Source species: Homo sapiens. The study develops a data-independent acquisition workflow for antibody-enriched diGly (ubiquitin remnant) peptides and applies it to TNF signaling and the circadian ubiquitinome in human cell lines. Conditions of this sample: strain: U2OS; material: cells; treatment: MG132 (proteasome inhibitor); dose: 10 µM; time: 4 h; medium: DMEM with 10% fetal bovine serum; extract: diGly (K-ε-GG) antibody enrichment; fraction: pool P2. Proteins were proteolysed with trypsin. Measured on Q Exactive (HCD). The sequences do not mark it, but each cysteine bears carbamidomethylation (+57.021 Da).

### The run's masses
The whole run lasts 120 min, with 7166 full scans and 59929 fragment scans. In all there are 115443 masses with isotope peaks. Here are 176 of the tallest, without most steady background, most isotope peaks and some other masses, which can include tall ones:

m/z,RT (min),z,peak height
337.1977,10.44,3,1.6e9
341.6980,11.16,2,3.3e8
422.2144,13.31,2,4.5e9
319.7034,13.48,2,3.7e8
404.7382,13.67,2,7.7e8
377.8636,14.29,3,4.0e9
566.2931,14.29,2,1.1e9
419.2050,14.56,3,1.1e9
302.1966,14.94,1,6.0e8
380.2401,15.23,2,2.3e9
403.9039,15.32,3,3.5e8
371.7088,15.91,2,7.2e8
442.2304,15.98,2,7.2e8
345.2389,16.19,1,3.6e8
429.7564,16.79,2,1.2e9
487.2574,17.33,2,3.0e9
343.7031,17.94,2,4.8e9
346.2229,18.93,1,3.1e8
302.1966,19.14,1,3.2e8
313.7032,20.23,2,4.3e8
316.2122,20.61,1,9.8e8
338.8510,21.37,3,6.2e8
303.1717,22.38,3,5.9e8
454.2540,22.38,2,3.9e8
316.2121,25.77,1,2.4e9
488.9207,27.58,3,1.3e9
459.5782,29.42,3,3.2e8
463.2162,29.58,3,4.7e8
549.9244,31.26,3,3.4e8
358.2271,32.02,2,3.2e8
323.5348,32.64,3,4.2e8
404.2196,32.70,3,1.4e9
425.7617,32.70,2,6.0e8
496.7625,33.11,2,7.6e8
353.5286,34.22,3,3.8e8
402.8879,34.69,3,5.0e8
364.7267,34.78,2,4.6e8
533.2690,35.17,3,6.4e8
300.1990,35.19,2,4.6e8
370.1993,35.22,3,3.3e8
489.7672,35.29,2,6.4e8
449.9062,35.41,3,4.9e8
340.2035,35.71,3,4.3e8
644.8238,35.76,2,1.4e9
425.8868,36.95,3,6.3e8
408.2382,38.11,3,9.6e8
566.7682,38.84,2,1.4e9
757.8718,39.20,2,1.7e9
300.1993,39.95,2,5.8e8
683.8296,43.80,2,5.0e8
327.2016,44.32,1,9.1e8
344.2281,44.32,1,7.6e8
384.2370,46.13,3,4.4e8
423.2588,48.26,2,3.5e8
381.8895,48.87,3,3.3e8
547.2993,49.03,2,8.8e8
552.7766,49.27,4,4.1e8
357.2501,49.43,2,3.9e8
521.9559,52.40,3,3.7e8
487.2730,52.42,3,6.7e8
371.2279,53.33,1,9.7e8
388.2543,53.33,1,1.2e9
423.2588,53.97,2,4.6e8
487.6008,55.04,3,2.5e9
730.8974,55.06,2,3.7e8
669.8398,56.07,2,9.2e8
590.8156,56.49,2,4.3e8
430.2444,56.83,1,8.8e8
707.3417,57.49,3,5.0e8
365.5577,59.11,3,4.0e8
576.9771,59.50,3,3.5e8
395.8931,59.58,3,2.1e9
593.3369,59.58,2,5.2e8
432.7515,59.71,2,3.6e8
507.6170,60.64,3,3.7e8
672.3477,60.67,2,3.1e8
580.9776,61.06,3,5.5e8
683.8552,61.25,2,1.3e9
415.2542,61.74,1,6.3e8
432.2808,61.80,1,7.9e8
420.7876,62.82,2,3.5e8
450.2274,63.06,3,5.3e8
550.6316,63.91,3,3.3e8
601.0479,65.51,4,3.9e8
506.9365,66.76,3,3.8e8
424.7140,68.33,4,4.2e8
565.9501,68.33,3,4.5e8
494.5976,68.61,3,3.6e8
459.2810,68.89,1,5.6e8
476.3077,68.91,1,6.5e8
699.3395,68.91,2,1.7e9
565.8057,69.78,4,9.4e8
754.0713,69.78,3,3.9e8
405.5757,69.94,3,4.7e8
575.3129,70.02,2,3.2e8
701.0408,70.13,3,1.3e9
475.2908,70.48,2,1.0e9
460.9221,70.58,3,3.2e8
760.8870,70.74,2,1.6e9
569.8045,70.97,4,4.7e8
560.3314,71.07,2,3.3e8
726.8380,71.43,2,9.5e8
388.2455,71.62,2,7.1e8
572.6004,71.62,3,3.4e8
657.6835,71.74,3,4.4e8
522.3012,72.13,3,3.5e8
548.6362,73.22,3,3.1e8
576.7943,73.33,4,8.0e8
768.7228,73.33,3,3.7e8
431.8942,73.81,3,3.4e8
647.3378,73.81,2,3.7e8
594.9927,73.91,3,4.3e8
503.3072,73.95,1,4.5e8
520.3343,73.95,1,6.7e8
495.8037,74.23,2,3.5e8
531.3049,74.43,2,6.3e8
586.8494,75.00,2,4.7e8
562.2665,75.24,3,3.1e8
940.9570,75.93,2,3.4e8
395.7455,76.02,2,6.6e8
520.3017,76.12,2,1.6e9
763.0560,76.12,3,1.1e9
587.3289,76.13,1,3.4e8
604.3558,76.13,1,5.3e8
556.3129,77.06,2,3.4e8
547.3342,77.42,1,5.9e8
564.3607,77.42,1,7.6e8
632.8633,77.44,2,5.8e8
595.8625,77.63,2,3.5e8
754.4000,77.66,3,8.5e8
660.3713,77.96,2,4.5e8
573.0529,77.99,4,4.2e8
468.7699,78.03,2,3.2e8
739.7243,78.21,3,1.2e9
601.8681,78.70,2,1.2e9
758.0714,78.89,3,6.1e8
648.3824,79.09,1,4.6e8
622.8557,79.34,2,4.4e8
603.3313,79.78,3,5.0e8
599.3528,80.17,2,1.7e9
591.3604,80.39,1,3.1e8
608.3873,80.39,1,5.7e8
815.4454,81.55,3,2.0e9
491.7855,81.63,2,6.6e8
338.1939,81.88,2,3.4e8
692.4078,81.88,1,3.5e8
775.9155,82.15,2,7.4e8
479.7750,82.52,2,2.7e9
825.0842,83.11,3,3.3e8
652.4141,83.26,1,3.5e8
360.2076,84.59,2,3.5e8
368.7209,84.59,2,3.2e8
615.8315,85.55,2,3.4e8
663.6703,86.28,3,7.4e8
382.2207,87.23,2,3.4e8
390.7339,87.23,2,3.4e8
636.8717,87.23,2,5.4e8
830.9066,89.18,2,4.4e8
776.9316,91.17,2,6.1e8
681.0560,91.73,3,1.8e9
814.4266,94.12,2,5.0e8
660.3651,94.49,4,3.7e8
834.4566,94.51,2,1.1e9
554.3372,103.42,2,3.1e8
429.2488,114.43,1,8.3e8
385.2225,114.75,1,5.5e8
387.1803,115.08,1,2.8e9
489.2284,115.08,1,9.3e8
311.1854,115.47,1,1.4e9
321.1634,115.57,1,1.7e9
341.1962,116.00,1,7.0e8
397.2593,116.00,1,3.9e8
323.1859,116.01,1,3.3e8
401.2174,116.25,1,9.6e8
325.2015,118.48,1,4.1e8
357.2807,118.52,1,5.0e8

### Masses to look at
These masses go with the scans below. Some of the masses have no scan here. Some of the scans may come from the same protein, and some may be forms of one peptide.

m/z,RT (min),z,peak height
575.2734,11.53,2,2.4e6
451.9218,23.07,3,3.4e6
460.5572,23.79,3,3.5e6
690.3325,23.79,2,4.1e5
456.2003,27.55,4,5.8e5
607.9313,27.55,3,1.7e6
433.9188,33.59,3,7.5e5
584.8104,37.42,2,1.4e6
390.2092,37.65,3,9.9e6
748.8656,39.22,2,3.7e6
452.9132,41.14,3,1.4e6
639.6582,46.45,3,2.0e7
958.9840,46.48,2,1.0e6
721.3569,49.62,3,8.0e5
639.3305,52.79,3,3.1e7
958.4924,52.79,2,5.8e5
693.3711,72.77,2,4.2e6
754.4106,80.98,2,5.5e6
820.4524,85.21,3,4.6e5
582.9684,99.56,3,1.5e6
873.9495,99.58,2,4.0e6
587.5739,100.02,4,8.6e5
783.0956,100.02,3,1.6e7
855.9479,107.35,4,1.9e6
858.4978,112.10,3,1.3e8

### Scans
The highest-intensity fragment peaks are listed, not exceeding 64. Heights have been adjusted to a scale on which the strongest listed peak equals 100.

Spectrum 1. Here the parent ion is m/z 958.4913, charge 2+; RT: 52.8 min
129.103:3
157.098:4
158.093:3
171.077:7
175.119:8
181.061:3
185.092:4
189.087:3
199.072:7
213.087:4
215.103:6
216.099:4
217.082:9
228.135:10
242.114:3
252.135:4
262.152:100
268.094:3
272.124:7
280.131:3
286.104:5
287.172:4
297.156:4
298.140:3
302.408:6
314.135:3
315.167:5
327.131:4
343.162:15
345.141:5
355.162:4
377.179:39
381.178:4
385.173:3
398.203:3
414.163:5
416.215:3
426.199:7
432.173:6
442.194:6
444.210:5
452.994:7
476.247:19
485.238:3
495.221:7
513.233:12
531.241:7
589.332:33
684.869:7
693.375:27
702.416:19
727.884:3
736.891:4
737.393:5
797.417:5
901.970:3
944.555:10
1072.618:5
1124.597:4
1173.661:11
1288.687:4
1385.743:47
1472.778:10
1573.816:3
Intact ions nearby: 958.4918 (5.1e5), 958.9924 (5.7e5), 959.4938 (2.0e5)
Explained peaks: {"175.12": "y1", "262.15": "y2", "377.18": "y3", "476.25": "y4", "589.33": "y5", "702.42": "y6", "944.56": "y7", "1072.62": "y8", "1173.66": "y9", "1288.69": "y10", "1385.74": "y11", "693.38": "y11++", "1472.78": "y12", "736.89": "y12++", "1573.82": "y13", "228.14": "b3", "343.16": "b4", "444.21": "b5", "531.24": "b6", "158.09": "y1-NH3", "727.88": "y12-H2O++", "426.20": "b5-H2O", "513.23": "b6-H2O", "315.17": "a4", "416.22": "a5", "129.10": "GV-CO internal", "157.10": "GV internal", "171.08": "TS-H2O internal", "185.09": "SP internal", "189.09": "TS internal", "199.07": "DT-H2O internal", "213.09": "PD internal", "215.10": "VD internal", "217.08": "DT internal", "272.12": "GVD internal", "314.14": "PDT internal", "327.13": "DTQ-H2O internal", "345.14": "DTQ internal", "442.19": "PDTQ internal", "797.42": "PDTQK[GG]I internal", "737.39": "y12++ isotope"}
Ranked matches:
  AGVDTSPDTQK[GG]ILVDSR	99%
Protein: Thioredoxin reductase 2, mitochondrial (TXNRD2, Q9NNW7)

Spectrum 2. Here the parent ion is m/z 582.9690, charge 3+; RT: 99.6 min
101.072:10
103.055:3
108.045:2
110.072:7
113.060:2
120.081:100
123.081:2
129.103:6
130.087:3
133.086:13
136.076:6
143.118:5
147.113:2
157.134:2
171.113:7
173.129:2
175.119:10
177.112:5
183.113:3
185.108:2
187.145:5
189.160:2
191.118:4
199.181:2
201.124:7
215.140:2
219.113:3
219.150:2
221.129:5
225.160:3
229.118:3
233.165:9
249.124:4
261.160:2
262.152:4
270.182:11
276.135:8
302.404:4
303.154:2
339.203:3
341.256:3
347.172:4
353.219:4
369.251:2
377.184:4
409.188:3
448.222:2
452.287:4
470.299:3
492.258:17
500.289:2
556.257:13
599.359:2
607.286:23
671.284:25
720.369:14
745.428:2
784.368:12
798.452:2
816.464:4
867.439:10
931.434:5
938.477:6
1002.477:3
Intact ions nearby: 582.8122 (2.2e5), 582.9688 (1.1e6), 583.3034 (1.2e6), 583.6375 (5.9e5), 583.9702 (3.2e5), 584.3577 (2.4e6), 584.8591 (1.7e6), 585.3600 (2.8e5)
Explained peaks: {"175.12": "y1", "262.15": "y2", "409.19": "y3", "556.26": "y4", "671.28": "y5", "784.37": "y6", "931.43": "y7", "1002.48": "y8", "171.11": "b2", "270.18": "b3", "369.25": "b4", "470.30": "b5", "745.43": "b7", "816.46": "b8", "492.26": "y4-CH4SO", "607.29": "y5-CH4SO", "720.37": "y6-CH4SO", "867.44": "y7-CH4SO", "938.48": "y8-CH4SO", "452.29": "b5-H2O", "599.36": "b6-H2O", "798.45": "b8-H2O", "143.12": "a2", "341.26": "a4", "173.13": "VT-CO internal", "183.11": "VT-H2O internal", "191.12": "AF-CO internal", "201.12": "VT internal", "219.11": "AF internal", "221.13": "TF-CO internal", "229.12": "ID internal", "233.17": "FI-CO internal", "249.12": "TF internal", "261.16": "FI internal", "276.14": "FQ internal", "347.17": "FQA internal", "377.18": "TFQ internal", "448.22": "TFQA internal", "101.07": "immonium Q", "120.08": "immonium F"}
Ranked matches:
  LGVVTFQAFIDFM[Oxidation]SR	99%
Protein: Alpha-actinin-1 (ACTN1, P12814)

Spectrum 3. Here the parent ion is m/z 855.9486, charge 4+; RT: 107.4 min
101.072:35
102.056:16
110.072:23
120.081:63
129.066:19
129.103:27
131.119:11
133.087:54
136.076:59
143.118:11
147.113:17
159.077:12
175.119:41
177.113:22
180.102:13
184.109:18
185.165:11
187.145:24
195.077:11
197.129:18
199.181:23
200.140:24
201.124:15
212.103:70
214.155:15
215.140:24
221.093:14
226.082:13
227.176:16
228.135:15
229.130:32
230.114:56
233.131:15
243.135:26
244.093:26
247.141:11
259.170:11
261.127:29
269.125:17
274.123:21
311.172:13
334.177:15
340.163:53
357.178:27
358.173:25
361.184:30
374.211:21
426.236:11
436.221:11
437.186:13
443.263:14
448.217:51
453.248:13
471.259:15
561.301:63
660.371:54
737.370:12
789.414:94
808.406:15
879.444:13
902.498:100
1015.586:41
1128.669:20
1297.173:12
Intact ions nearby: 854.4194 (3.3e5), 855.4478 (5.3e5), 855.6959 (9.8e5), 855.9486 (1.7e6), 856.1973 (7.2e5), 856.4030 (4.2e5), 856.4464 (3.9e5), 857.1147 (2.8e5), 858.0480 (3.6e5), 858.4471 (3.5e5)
Explained peaks: {"175.12": "y1", "361.18": "y3", "448.22": "y4", "561.30": "y5", "660.37": "y6", "789.41": "y7", "902.50": "y8", "1015.59": "y9", "1128.67": "y10", "129.07": "b2", "230.11": "b3", "358.17": "b4", "471.26": "b5", "212.10": "b3-H2O", "340.16": "b4-H2O", "453.25": "b5-H2O", "101.07": "a2", "443.26": "a5", "159.08": "GT internal", "199.18": "LL-CO internal", "200.14": "NI-CO internal", "201.12": "IS internal", "215.14": "IE-CO internal", "226.08": "EN-H2O internal", "227.18": "LL internal", "228.14": "NI internal", "233.13": "LM[Oxidation]-CO internal", "243.14": "IE internal", "244.09": "EN internal", "261.13": "LM[Oxidation] internal", "357.18": "IEN internal", "374.21": "LM[Oxidation]L internal", "102.06": "immonium E", "120.08": "immonium F"}
Ranked matches:
  AGTQIENIEEDFRDGLK[GG]LM[Oxidation]LLLEVISGER selected as M+2	90%
Protein: Alpha-actinin-1 (ACTN1, P12814)

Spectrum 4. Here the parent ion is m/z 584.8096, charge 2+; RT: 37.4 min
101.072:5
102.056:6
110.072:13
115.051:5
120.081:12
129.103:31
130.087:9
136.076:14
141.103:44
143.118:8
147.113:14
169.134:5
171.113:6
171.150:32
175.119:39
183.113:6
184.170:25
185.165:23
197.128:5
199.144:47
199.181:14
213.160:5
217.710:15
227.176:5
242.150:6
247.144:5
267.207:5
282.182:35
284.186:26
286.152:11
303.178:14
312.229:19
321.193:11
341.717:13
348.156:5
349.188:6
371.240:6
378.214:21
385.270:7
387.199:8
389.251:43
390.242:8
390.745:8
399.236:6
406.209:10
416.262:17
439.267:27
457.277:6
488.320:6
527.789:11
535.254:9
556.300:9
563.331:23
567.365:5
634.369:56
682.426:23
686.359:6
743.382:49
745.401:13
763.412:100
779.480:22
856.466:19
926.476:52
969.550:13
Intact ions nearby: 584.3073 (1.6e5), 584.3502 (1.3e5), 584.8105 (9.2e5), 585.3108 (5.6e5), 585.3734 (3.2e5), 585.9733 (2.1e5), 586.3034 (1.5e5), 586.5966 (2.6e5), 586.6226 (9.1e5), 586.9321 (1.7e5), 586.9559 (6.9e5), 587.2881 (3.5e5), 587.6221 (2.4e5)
Explained peaks: {"175.12": "y1", "303.18": "y2", "416.26": "y3", "563.33": "y4", "634.37": "y5", "763.41": "y6", "926.48": "y7", "406.21": "b2", "535.25": "b3", "286.15": "y2-NH3", "399.24": "y3-NH3", "745.40": "y6-H2O", "378.21": "a2", "348.16": "EAF internal", "101.07": "immonium Q", "102.06": "immonium E", "120.08": "immonium F", "136.08": "immonium Y"}
Ranked matches:
  K[GG]YEAFLQR	99%
Protein: Unconventional myosin-Ic (MYO1C, O00159)

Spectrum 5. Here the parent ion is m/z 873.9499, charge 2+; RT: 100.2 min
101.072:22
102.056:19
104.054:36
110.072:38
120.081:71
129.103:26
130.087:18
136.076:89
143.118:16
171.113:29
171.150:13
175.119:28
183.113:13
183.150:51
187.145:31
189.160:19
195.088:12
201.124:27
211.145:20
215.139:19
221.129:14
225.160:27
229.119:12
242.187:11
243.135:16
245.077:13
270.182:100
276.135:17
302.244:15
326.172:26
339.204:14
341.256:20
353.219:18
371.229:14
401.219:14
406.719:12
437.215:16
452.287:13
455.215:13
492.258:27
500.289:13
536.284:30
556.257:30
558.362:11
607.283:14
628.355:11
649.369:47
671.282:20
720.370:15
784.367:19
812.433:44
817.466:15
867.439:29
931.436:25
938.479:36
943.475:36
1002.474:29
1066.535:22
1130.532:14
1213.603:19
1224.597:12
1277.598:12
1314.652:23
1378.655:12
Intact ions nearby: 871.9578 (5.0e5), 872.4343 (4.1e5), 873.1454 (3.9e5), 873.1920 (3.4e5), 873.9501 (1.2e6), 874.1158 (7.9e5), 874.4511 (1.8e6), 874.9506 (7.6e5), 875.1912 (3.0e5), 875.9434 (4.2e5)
The same neutral mass as scan 2, at another charge. The peaks in common include scan 2's b2, b3, y1, y4, y5, y6, y7 and y8.
Explained peaks: {"175.12": "y1", "556.26": "y4", "671.28": "y5", "784.37": "y6", "931.44": "y7", "1002.47": "y8", "1130.53": "y9", "1277.60": "y10", "1378.66": "y11", "171.11": "b2", "270.18": "b3", "492.26": "y4-CH4SO", "607.28": "y5-CH4SO", "720.37": "y6-CH4SO", "867.44": "y7-CH4SO", "938.48": "y8-CH4SO", "1066.54": "y9-CH4SO", "1213.60": "y10-CH4SO", "1314.65": "y11-CH4SO", "452.29": "b5-H2O", "143.12": "a2", "242.19": "a3", "101.07": "immonium Q", "104.05": "immonium M", "120.08": "immonium F"}
Ranked matches:
  LGVVTFQAFIDFM[Oxidation]SR	99%
Protein: Alpha-actinin-1 (ACTN1, P12814)

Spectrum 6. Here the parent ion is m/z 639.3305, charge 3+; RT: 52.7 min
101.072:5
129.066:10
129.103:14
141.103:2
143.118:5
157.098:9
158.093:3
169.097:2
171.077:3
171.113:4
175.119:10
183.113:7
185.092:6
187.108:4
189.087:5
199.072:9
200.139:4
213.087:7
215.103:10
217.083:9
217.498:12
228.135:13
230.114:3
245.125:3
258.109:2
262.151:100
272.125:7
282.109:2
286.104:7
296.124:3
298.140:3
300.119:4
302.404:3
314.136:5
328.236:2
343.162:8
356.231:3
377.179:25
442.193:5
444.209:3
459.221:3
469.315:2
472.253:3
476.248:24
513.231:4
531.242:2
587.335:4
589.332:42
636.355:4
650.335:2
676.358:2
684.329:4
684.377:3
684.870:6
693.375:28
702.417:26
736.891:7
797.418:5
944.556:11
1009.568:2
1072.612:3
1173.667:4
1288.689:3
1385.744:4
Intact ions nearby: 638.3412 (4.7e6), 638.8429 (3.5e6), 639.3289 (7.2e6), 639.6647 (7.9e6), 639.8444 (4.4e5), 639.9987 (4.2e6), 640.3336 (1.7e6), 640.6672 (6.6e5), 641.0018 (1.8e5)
Same neutral mass as scan 1, at another charge and at about the same time. Recurring here: scan 1's y6, y7, y8, y9, y10, y11, y11++ and y12++.
Explained peaks: {"175.12": "y1", "262.15": "y2", "377.18": "y3", "476.25": "y4", "589.33": "y5", "702.42": "y6", "944.56": "y7", "1072.61": "y8", "1173.67": "y9", "587.34": "y9++", "1288.69": "y10", "1385.74": "y11", "693.38": "y11++", "736.89": "y12++", "129.07": "b2", "228.14": "b3", "343.16": "b4", "444.21": "b5", "531.24": "b6", "158.09": "y1-NH3", "245.13": "y2-NH3", "459.22": "y4-NH3", "230.11": "y4-NH3++", "513.23": "b6-H2O", "101.07": "a2", "200.14": "a3", "129.10": "GV-CO internal", "157.10": "GV internal", "171.08": "TS-H2O internal", "185.09": "SP internal", "187.11": "VD-CO internal", "189.09": "TS internal", "199.07": "DT-H2O internal", "213.09": "PD internal", "215.10": "VD internal", "217.08": "DT internal", "272.13": "GVD internal", "282.11": "SPD-H2O internal", "296.12": "PDT-H2O internal", "300.12": "SPD internal", "314.14": "PDT internal", "328.24": "K[GG]I-CO internal", "356.23": "K[GG]I internal", "442.19": "PDTQ internal", "469.32": "K[GG]IL internal", "472.25": "TQK[GG] internal", "684.33": "PDTQK[GG] internal", "797.42": "PDTQK[GG]I internal"}
Ranked matches:
  AGVDTSPDTQK[GG]ILVDSR	99%
Protein: Thioredoxin reductase 2, mitochondrial (TXNRD2, Q9NNW7)

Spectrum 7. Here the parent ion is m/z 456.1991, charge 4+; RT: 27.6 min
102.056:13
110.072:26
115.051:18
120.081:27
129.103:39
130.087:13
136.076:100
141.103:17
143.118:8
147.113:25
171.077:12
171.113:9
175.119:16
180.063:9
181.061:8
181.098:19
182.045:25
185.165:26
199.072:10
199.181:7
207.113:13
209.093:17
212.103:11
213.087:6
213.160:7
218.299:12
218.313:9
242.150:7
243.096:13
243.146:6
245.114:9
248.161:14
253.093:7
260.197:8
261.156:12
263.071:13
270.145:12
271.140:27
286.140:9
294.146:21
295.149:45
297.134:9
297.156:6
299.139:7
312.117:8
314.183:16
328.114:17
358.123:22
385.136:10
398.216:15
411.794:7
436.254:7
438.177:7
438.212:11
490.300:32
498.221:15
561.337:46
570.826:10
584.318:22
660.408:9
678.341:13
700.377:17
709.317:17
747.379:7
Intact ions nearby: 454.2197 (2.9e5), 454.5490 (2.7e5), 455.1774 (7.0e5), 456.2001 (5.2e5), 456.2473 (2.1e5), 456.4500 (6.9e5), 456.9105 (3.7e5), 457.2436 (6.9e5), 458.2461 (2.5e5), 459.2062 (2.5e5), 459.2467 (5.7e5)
Explained peaks: {"147.11": "y1", "261.16": "y2", "398.22": "y3", "584.32": "y5", "747.38": "y6", "263.07": "b2", "129.10": "y1-H2O", "130.09": "y1-NH3", "243.15": "y2-H2O", "199.07": "b2-CH4SO", "438.21": "SVHN internal", "102.06": "immonium E", "110.07": "immonium H", "136.08": "immonium Y"}
Ranked matches:
  DM[Oxidation]YDK[GG]EYYSVHNK	99%
Protein: Hepatocyte growth factor receptor (MET, P08581)

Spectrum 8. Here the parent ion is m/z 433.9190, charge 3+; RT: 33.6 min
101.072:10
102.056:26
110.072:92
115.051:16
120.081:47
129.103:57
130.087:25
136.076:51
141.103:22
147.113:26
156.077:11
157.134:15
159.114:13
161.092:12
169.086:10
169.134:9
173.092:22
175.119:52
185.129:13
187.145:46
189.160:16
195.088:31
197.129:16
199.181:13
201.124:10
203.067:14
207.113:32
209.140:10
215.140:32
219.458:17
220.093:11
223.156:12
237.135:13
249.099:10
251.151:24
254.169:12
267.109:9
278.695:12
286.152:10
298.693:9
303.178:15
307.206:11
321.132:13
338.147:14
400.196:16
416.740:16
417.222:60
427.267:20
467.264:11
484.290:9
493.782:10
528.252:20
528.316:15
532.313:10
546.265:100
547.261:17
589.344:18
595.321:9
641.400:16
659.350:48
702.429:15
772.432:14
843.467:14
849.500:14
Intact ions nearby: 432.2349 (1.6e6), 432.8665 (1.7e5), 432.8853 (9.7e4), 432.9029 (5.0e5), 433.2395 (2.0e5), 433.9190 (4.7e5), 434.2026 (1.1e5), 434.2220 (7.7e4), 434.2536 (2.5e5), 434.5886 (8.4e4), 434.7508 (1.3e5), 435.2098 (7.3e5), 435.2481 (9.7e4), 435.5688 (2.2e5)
Explained peaks: {"175.12": "y1", "303.18": "y2", "417.22": "y3", "546.27": "y4", "659.35": "y5", "772.43": "y6", "843.47": "y7", "215.14": "b2", "528.32": "b4", "641.40": "b5", "286.15": "y2-NH3", "400.20": "y3-NH3", "528.25": "y4-H2O", "197.13": "b2-H2O", "187.15": "a2", "427.27": "K[GG]AL internal", "101.07": "immonium Q", "102.06": "immonium E"}
Ranked matches:
  LTK[GG]ALLENQR	99%
Protein: Centrosomal protein of 85 kDa-like (CEP85L, Q5SZL2)

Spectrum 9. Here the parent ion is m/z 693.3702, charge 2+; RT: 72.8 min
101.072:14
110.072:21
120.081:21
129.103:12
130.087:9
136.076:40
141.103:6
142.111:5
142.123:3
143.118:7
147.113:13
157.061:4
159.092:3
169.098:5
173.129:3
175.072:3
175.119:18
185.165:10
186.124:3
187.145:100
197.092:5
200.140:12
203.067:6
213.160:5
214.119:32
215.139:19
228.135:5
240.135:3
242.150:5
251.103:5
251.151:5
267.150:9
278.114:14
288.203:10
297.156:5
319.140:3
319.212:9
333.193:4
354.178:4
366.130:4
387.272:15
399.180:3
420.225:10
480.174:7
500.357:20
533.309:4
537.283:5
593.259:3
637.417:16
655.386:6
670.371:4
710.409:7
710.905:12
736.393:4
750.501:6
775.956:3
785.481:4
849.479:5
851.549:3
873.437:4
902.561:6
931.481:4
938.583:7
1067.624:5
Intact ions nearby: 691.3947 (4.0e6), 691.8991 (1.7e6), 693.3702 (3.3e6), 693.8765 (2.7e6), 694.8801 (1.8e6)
Explained peaks: {"147.11": "y1", "333.19": "y2", "420.23": "y3", "533.31": "y4", "670.37": "y5", "931.48": "y7", "214.12": "b2", "129.10": "y1-H2O", "130.09": "y1-NH3", "197.09": "b2-NH3", "186.12": "a2", "399.18": "NFH internal", "101.07": "immonium Q", "110.07": "immonium H", "120.08": "immonium F", "159.09": "immonium W"}
Ranked matches:
  VNIQNFHISWK	99%
Protein: Alpha-actinin-1 (ACTN1, P12814)

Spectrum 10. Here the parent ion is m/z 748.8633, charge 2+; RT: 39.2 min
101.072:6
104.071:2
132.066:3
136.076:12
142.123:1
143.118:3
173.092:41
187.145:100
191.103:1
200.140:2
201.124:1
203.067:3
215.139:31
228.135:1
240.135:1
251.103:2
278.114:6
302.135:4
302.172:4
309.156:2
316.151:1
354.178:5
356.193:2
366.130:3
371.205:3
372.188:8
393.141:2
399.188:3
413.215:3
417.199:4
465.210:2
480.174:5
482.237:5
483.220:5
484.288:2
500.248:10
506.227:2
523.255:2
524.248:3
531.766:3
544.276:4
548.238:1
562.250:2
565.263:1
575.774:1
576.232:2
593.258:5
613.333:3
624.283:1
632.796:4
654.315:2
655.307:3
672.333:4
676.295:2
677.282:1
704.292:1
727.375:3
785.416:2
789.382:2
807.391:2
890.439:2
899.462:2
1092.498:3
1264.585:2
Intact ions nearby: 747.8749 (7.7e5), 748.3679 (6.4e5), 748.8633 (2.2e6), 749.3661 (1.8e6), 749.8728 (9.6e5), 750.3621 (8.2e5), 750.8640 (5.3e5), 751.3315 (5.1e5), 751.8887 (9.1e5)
Explained peaks: none made
Ranked matches: not identified

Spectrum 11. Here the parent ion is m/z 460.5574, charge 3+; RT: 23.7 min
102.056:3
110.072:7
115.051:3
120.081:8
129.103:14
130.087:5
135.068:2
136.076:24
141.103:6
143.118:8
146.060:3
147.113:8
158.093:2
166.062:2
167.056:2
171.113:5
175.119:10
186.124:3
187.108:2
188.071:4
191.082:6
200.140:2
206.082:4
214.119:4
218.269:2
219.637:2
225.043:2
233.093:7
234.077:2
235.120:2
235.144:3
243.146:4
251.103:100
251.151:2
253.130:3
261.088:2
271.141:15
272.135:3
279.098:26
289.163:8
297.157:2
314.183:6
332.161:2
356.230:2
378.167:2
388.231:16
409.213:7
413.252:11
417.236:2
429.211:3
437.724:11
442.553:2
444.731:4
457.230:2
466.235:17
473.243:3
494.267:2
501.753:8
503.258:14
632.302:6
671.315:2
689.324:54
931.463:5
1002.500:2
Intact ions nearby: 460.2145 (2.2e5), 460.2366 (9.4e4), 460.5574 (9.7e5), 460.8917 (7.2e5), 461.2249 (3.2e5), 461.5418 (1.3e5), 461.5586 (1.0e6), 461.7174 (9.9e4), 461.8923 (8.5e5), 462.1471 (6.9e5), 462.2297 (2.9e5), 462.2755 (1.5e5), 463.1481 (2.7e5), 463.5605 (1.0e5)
Explained peaks: {"175.12": "y1", "289.16": "y2", "388.23": "y3", "503.26": "y4", "632.30": "y5", "689.32": "y6", "931.46": "y7", "466.24": "y7++", "1002.50": "y8", "501.75": "y8++", "279.10": "b2", "378.17": "b3", "158.09": "y1-NH3", "272.14": "y2-NH3", "671.32": "y6-H2O", "457.23": "y7-H2O++", "261.09": "b2-H2O", "251.10": "a2", "143.12": "VA-CO internal", "171.11": "VA internal", "186.12": "VN-CO internal", "214.12": "VN internal", "314.18": "AK[GG] internal", "413.25": "VAK[GG] internal", "429.21": "K[GG]GE internal", "102.06": "immonium E", "136.08": "immonium Y"}
Ranked matches:
  DYVAK[GG]GEDVNR	99%
Protein: Myotrophin (MTPN, P58546)

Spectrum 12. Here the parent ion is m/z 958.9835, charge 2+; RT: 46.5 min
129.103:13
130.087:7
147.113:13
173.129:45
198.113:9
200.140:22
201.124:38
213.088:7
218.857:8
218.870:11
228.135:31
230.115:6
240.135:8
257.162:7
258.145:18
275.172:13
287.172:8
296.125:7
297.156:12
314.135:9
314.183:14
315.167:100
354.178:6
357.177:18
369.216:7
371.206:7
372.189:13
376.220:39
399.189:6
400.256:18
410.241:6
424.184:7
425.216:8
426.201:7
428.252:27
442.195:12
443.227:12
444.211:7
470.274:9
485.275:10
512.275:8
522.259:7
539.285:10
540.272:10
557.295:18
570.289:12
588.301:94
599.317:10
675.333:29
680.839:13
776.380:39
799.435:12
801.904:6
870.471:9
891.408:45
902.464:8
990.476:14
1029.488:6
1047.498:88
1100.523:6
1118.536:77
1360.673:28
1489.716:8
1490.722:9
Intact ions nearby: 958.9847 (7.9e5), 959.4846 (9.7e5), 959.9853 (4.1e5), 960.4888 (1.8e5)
Explained peaks: {"147.11": "y1", "275.17": "y2", "376.22": "y3", "588.30": "y5", "675.33": "y6", "776.38": "y7", "891.41": "y8", "990.48": "y9", "1047.50": "y10", "1118.54": "y11", "1360.67": "y12", "680.84": "y12++", "1489.72": "y13", "801.90": "y14++", "201.12": "b2", "315.17": "b3", "428.25": "b4", "557.30": "b5", "799.44": "b6", "870.47": "b7", "129.10": "y1-H2O", "130.09": "y1-NH3", "257.16": "y2-H2O", "258.15": "y2-NH3", "570.29": "y5-H2O", "1029.49": "y10-H2O", "1100.52": "y11-H2O", "297.16": "b3-H2O", "410.24": "b4-H2O", "539.29": "b5-H2O", "540.27": "b5-NH3", "173.13": "a2", "287.17": "a3", "400.26": "a4", "200.14": "LN-CO internal", "213.09": "PD internal", "228.14": "LN internal", "230.12": "TQ internal", "296.13": "PDT-H2O internal", "314.14": "PDT internal", "314.18": "K[GG]A internal", "354.18": "EK[GG]-H2O internal", "357.18": "NLE internal", "371.21": "K[GG]AG internal", "372.19": "EK[GG] internal", "425.22": "EK[GG]A-H2O internal", "442.20": "PDTQ internal", "443.23": "EK[GG]A internal", "470.27": "K[GG]AGV internal", "485.28": "LEK[GG] internal", "599.32": "NLEK[GG] internal", "1490.72": "y13 isotope"}
Ranked matches:
  SLNLEK[GG]AGVDTSPDTQK	99%
Protein: Thioredoxin reductase 2, mitochondrial (TXNRD2, Q9NNW7)

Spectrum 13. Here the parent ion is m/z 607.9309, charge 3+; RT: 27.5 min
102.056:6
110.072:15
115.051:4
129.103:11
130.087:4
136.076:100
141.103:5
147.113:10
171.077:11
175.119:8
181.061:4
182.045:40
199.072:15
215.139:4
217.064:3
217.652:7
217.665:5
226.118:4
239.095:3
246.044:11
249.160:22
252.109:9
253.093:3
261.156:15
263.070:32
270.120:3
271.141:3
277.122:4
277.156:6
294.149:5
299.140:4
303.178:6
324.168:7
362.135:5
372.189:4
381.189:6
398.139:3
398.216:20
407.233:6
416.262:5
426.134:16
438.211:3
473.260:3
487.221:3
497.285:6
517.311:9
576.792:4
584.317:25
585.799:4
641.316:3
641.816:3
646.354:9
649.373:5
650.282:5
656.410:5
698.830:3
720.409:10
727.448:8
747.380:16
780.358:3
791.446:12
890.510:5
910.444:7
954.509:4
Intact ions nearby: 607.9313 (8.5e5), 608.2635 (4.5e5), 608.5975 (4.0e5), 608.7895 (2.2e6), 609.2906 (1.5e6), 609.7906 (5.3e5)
Same neutral mass as scan 7, at another charge and at about the same time. Recurring here: that scan's b2, y1, y2, y3, y5 and y6.
Explained peaks: {"147.11": "y1", "261.16": "y2", "398.22": "y3", "497.29": "y4", "584.32": "y5", "747.38": "y6", "910.44": "y7", "641.32": "y9++", "698.83": "y10++", "780.36": "y11++", "263.07": "b2", "426.13": "b3", "129.10": "y1-H2O", "130.09": "y1-NH3", "381.19": "y3-NH3", "199.07": "b2-CH4SO", "362.14": "b3-CH4SO", "398.14": "a3", "252.11": "HN internal", "324.17": "SVH internal", "372.19": "K[GG]E internal", "438.21": "SVHN internal", "650.28": "YDK[GG]E internal", "102.06": "immonium E", "110.07": "immonium H", "136.08": "immonium Y", "641.82": "y9++ isotope"}
Ranked matches:
  DM[Oxidation]YDK[GG]EYYSVHNK	99%
Protein: Hepatocyte growth factor receptor (MET, P08581)

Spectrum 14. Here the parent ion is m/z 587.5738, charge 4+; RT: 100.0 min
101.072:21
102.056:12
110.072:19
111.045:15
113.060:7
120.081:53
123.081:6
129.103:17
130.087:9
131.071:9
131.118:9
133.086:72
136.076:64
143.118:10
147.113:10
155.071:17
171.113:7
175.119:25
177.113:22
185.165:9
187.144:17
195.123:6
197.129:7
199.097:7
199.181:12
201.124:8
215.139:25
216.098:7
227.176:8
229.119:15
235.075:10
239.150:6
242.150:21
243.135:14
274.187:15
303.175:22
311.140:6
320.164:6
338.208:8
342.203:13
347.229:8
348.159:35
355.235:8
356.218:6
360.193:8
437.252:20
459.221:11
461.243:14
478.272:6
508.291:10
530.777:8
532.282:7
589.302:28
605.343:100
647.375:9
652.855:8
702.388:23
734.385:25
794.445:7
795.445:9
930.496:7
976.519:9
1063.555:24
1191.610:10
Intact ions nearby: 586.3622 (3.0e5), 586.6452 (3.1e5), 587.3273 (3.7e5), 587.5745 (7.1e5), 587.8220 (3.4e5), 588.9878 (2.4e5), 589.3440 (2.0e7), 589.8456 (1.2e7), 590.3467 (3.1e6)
Explained peaks: {"175.12": "y1", "274.19": "y2", "437.25": "y3", "508.29": "y4", "605.34": "y5", "303.18": "y5++", "734.39": "y6", "976.52": "y7", "1063.56": "y8", "532.28": "y8++", "1191.61": "y9", "652.86": "y10++", "235.08": "b2", "348.16": "b3", "461.24": "b4", "589.30": "b5", "702.39": "b6", "930.50": "b8", "320.16": "a3", "199.18": "LL-CO internal", "201.12": "SL internal", "215.14": "EI-CO internal", "216.10": "QS internal", "227.18": "LL internal", "229.12": "VE internal", "242.15": "LQ internal", "243.14": "EI internal", "338.21": "EIL-H2O internal", "342.20": "LVE internal", "355.24": "LLQ internal", "356.22": "EIL internal", "459.22": "SK[GG]E internal", "101.07": "immonium Q", "102.06": "immonium E", "136.08": "immonium Y"}
Ranked matches:
  M[Oxidation]SLLQLVEILQSK[GG]EPAYVR	99%
Protein: Unconventional myosin-Ic (MYO1C, O00159)

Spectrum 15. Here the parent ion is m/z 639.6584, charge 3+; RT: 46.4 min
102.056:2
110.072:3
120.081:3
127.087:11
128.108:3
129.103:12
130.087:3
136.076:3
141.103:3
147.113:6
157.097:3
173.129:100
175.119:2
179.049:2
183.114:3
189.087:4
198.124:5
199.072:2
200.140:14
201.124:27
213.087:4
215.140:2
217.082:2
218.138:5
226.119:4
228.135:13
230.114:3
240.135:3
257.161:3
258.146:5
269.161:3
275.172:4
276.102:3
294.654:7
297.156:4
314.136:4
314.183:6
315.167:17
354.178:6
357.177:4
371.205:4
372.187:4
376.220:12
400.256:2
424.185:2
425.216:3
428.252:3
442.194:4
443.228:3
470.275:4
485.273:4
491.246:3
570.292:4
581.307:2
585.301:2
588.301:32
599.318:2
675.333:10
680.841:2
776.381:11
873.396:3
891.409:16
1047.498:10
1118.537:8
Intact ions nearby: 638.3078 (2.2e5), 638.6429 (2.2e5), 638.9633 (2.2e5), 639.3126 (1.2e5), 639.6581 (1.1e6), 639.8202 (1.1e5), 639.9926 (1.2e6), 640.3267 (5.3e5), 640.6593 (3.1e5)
The same neutral mass as scan 12, at another charge and at about the same time. The peaks in common include scan 12's y3, y5, y6, y7, y8, y10, y11 and y12++.
Explained peaks: {"147.11": "y1", "275.17": "y2", "376.22": "y3", "491.25": "y4", "588.30": "y5", "294.65": "y5++", "675.33": "y6", "776.38": "y7", "891.41": "y8", "1047.50": "y10", "1118.54": "y11", "680.84": "y12++", "201.12": "b2", "315.17": "b3", "428.25": "b4", "129.10": "y1-H2O", "130.09": "y1-NH3", "257.16": "y2-H2O", "258.15": "y2-NH3", "570.29": "y5-H2O", "873.40": "y8-H2O", "183.11": "b2-H2O", "297.16": "b3-H2O", "173.13": "a2", "400.26": "a4", "157.10": "GV internal", "189.09": "TS internal", "199.07": "DT-H2O internal", "200.14": "LN-CO internal", "213.09": "PD internal", "217.08": "DT internal", "228.14": "LN internal", "230.11": "TQ internal", "314.14": "PDT internal", "314.18": "K[GG]A internal", "354.18": "EK[GG]-H2O internal", "357.18": "NLE internal", "371.21": "K[GG]AG internal", "372.19": "EK[GG] internal", "425.22": "EK[GG]A-H2O internal", "442.19": "PDTQ internal", "443.23": "EK[GG]A internal", "470.28": "K[GG]AGV internal", "485.27": "LEK[GG] internal", "599.32": "NLEK[GG] internal", "102.06": "immonium E"}
Ranked matches:
  SLNLEK[GG]AGVDTSPDTQK	99%
Protein: Thioredoxin reductase 2, mitochondrial (TXNRD2, Q9NNW7)

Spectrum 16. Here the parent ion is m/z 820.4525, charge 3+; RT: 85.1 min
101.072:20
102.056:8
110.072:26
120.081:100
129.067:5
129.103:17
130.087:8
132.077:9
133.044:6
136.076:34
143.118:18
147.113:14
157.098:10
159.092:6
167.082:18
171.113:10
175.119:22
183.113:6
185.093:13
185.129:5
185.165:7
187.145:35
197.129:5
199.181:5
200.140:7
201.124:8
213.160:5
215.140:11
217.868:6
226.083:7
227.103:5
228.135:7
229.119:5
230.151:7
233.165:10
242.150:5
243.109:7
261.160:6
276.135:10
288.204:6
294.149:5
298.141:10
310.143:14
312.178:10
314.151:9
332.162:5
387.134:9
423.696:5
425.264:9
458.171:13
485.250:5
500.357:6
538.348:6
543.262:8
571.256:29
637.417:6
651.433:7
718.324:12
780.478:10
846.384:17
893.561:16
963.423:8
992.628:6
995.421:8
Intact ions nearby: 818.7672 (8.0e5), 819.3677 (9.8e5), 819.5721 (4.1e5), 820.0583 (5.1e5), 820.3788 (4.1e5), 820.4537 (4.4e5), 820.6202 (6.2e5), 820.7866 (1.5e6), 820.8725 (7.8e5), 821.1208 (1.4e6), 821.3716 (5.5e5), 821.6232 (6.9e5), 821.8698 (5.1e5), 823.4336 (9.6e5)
Explained peaks: {"175.12": "y1", "312.18": "y2", "425.26": "y3", "538.35": "y4", "651.43": "y5", "780.48": "y6", "893.56": "y7", "992.63": "y8", "243.11": "b2", "485.25": "b3", "226.08": "b2-NH3", "101.07": "immonium Q", "102.06": "immonium E", "110.07": "immonium H"}
Ranked matches:
  NQK[GG]LLQAGEENQVLELLIHR	99%
Protein: Mediator of RNA polymerase II transcription subunit 4 (MED4, Q9NPJ6)

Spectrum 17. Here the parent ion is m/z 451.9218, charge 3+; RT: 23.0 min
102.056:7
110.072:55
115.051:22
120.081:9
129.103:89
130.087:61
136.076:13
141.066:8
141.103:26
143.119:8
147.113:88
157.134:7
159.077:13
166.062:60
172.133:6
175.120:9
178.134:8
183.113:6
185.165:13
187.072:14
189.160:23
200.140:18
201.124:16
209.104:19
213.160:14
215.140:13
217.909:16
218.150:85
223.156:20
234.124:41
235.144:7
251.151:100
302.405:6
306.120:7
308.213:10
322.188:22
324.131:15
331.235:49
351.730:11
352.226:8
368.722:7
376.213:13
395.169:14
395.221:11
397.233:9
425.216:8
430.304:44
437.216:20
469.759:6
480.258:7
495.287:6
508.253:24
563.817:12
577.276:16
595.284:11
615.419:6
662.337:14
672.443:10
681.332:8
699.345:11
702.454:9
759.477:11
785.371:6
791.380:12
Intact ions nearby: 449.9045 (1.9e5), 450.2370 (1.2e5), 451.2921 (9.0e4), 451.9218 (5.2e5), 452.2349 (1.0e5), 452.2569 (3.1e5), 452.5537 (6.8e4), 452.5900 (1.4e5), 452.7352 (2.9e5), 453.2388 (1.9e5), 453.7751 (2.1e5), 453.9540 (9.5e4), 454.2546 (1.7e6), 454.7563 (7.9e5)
Explained peaks: {"147.11": "y1", "218.15": "y2", "331.24": "y3", "430.30": "y4", "672.44": "y5", "759.48": "y6", "251.15": "b2", "322.19": "b3", "437.22": "b4", "508.25": "b5", "595.28": "b6", "129.10": "y1-H2O", "130.09": "y1-NH3", "200.14": "y2-H2O", "201.12": "y2-NH3", "577.28": "b6-H2O", "223.16": "a2", "480.26": "a5", "141.07": "AS-H2O internal", "159.08": "AS internal", "185.17": "VL-CO internal", "187.07": "AD internal", "209.10": "HA internal", "213.16": "VL internal", "324.13": "HAD internal", "395.17": "HADA internal", "110.07": "immonium H"}
Ranked matches:
  IHADASSK[GG]VLAK	99%
Protein: DNA polymerase lambda (POLL, Q9UGP5)

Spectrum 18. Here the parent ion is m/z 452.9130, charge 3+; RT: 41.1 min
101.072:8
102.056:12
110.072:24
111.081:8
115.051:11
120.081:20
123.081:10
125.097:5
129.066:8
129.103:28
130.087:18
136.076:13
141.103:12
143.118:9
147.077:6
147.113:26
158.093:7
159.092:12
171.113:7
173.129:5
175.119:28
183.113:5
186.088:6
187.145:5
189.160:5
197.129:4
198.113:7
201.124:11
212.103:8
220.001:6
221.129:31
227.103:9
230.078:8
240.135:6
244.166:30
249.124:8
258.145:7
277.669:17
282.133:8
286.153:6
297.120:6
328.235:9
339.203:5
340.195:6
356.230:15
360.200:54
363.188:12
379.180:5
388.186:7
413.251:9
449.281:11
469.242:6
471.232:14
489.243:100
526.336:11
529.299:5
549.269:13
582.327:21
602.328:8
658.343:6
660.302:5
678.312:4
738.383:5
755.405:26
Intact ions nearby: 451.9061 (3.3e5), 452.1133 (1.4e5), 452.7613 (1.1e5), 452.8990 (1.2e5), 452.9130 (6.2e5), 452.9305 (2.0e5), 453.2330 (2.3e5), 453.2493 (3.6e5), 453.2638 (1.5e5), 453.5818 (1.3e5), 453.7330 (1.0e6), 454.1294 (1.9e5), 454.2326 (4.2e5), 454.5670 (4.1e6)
Explained peaks: {"175.12": "y1", "360.20": "y3", "489.24": "y4", "602.33": "y5", "356.23": "b2", "413.25": "b3", "526.34": "b4", "755.41": "b6", "158.09": "y1-NH3", "286.15": "y2-NH3", "471.23": "y4-H2O", "339.20": "b2-NH3", "738.38": "b6-NH3", "328.24": "a2", "101.07": "immonium Q", "102.06": "immonium E"}
Ranked matches:
  K[GG]LGINDIEGQR	99%
Protein: AT-rich interactive domain-containing protein 2 (ARID2, Q68CP9)

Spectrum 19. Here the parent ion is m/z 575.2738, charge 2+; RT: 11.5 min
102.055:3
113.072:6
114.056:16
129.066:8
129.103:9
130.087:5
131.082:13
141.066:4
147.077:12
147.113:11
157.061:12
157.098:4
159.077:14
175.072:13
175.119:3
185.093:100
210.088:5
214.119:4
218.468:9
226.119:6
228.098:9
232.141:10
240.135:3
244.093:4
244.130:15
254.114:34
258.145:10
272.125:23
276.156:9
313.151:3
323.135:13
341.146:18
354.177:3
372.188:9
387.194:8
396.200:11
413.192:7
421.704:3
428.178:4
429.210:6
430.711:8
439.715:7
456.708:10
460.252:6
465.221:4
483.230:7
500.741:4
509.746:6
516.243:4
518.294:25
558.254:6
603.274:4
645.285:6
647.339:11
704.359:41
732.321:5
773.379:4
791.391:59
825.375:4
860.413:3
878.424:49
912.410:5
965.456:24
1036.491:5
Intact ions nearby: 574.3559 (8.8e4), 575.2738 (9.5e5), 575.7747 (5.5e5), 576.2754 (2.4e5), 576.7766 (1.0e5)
Explained peaks: {"147.11": "y1", "276.16": "y2", "518.29": "y3", "647.34": "y4", "704.36": "y5", "791.39": "y6", "396.20": "y6++", "878.42": "y7", "439.72": "y7++", "965.46": "y8", "483.23": "y8++", "1036.49": "y9", "114.06": "b1", "185.09": "b2", "272.13": "b3", "129.10": "y1-H2O", "130.09": "y1-NH3", "258.15": "y2-H2O", "773.38": "y6-H2O", "387.19": "y6-H2O++", "860.41": "y7-H2O", "430.71": "y7-H2O++", "509.75": "y9-H2O++", "254.11": "b3-H2O", "341.15": "b4-H2O", "428.18": "b5-H2O", "157.10": "a2", "244.13": "a3", "131.08": "AS-CO internal", "141.07": "AS-H2O internal", "147.08": "SS-CO internal", "157.06": "SS-H2O internal", "159.08": "AS internal", "175.07": "SS internal", "354.18": "EK[GG]-H2O internal", "372.19": "EK[GG] internal", "429.21": "GEK[GG] internal", "516.24": "SGEK[GG] internal", "558.25": "GEK[GG]E internal", "102.06": "immonium E"}
Ranked matches:
  [Acetyl]-AASSSGEK[GG]EK	99%
Protein: Mediator of RNA polymerase II transcription subunit 4 (MED4, Q9NPJ6)

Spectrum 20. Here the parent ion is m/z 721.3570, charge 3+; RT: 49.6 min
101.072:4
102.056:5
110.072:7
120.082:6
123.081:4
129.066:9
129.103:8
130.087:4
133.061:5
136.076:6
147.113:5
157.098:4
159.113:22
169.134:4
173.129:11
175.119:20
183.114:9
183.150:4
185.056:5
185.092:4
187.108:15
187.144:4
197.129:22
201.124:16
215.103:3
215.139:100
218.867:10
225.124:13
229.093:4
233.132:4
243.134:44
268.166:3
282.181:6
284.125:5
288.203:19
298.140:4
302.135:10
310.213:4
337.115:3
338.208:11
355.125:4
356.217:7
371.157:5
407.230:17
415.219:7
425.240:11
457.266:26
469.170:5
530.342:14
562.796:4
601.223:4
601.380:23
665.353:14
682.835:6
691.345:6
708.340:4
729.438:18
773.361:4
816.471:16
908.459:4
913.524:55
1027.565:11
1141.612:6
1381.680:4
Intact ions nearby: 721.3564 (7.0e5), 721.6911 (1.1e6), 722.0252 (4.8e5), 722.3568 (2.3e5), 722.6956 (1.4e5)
Explained peaks: none made
Ranked matches: not identified

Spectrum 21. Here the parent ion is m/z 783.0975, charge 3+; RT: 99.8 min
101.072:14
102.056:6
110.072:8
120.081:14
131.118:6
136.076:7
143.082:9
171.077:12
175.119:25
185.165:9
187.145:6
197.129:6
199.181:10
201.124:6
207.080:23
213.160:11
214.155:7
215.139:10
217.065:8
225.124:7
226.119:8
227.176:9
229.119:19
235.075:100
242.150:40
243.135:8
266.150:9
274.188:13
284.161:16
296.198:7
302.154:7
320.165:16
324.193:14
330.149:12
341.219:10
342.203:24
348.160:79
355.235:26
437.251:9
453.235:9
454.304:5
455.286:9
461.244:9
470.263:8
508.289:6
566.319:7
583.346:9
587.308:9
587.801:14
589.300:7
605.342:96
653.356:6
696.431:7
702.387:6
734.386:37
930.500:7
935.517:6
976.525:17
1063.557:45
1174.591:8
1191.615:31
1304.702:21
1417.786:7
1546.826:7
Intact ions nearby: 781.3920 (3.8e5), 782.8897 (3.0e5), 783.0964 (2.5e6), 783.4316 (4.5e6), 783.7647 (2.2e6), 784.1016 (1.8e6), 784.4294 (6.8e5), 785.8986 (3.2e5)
Same neutral mass as scan 14, in a different charge state and at about the same time. Recurring here: that scan's y2, y3, y4, y5, y6, y7, y8 and y9.
Explained peaks: {"175.12": "y1", "274.19": "y2", "437.25": "y3", "508.29": "y4", "605.34": "y5", "734.39": "y6", "976.53": "y7", "1063.56": "y8", "1191.62": "y9", "1304.70": "y10", "1417.79": "y11", "1546.83": "y12", "235.08": "b2", "348.16": "b3", "461.24": "b4", "589.30": "b5", "702.39": "b6", "930.50": "b8", "1174.59": "y9-NH3", "587.31": "y9-H2O++", "587.80": "y9-NH3++", "935.52": "y15-NH3++", "171.08": "b2-CH4SO", "217.07": "b2-H2O", "284.16": "b3-CH4SO", "330.15": "b3-H2O", "207.08": "a2", "320.17": "a3", "185.17": "LV-CO internal", "199.18": "LL-CO internal", "201.12": "SL internal", "213.16": "LV internal", "214.16": "LQ-CO internal", "215.14": "EI-CO internal", "225.12": "EI-H2O internal", "227.18": "LL internal", "229.12": "VE internal", "242.15": "LQ internal", "243.14": "EI internal", "324.19": "LVE-H2O internal", "341.22": "QLV internal", "342.20": "LVE internal", "355.24": "LLQ internal", "454.30": "LQLV internal", "455.29": "LVEI internal", "470.26": "QLVE internal", "101.07": "immonium Q", "102.06": "immonium E", "136.08": "immonium Y"}
Ranked matches:
  M[Oxidation]SLLQLVEILQSK[GG]EPAYVR	99%
Protein: Unconventional myosin-Ic (MYO1C, O00159)

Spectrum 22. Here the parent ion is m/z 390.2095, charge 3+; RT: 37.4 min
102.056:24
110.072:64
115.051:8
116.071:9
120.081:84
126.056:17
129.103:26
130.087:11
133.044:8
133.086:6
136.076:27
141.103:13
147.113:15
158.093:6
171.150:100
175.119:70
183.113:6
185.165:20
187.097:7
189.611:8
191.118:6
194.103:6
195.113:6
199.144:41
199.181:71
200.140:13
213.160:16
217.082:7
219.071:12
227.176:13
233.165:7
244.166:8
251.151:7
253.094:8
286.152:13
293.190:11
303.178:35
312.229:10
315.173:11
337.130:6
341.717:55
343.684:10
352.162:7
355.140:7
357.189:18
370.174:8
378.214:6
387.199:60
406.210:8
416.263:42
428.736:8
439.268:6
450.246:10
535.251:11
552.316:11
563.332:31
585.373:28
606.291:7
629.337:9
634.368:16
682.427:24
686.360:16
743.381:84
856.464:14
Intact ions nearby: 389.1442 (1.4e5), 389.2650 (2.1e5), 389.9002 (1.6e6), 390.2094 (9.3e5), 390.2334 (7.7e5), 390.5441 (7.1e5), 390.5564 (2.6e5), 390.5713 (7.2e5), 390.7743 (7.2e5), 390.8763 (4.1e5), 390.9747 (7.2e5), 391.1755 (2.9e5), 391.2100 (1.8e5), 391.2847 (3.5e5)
The same neutral mass as scan 4, in a different charge state and at about the same time. The peaks in common include scan 4's b2, b3, y1, y2, y3, y4 and y5.
Explained peaks: {"175.12": "y1", "303.18": "y2", "416.26": "y3", "563.33": "y4", "634.37": "y5", "406.21": "b2", "535.25": "b3", "606.29": "b4", "158.09": "y1-NH3", "286.15": "y2-NH3", "378.21": "a2", "102.06": "immonium E", "120.08": "immonium F", "136.08": "immonium Y"}
Ranked matches:
  K[GG]YEAFLQR	99%
Protein: Unconventional myosin-Ic (MYO1C, O00159)

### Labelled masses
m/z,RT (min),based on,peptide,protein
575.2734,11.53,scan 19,[Acetyl]-AASSSGEK[GG]EK,MED4
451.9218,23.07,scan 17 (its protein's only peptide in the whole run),IHADASSK[GG]VLAK,POLL (rests on one peptide)
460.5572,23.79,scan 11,DYVAK[GG]GEDVNR,MTPN
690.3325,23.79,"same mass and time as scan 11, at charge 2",DYVAK[GG]GEDVNR,MTPN
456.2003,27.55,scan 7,DM[Oxidation]YDK[GG]EYYSVHNK,MET
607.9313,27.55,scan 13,DM[Oxidation]YDK[GG]EYYSVHNK,MET
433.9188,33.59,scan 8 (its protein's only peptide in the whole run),LTK[GG]ALLENQR,CEP85L (rests on one peptide)
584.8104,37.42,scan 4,K[GG]YEAFLQR,MYO1C
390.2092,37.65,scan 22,K[GG]YEAFLQR,MYO1C
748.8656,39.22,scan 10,not assigned,-
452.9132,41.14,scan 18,K[GG]LGINDIEGQR,ARID2
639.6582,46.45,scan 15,SLNLEK[GG]AGVDTSPDTQK,TXNRD2
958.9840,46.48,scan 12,SLNLEK[GG]AGVDTSPDTQK,TXNRD2
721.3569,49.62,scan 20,not assigned,-
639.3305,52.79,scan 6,AGVDTSPDTQK[GG]ILVDSR,TXNRD2
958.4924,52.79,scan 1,AGVDTSPDTQK[GG]ILVDSR,TXNRD2
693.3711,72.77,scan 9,VNIQNFHISWK,ACTN1
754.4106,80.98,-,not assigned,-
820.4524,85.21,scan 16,NQK[GG]LLQAGEENQVLELLIHR,MED4
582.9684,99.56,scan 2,LGVVTFQAFIDFM[Oxidation]SR,ACTN1
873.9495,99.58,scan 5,LGVVTFQAFIDFM[Oxidation]SR,ACTN1
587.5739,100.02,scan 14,M[Oxidation]SLLQLVEILQSK[GG]EPAYVR,MYO1C
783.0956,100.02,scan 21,M[Oxidation]SLLQLVEILQSK[GG]EPAYVR,MYO1C
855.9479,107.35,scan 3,AGTQIENIEEDFRDGLK[GG]LM[Oxidation]LLLEVISGER selected as M+2,ACTN1
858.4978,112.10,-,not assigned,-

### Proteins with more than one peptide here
- Scans 1, 6, 12 and 15: 2 peptides of Thioredoxin reductase 2, mitochondrial (TXNRD2, Q9NNW7). These scans cover residues 324-346 of its 524 residues.
- Scans 2, 3, 5 and 9: 3 peptides of Alpha-actinin-1 (ACTN1, P12814). These scans cover residues 48-76, 164-174 and 804-818 of its 892 residues.
- Scans 4, 14, 21 and 22: 2 peptides of Unconventional myosin-Ic (MYO1C, O00159). These scans cover residues 606-624 and 667-674 of its 1063 residues.
- Scans 16 and 19: 2 peptides of Mediator of RNA polymerase II transcription subunit 4 (MED4, Q9NPJ6). These scans cover residues 2-11 and 53-72 of its 270 residues.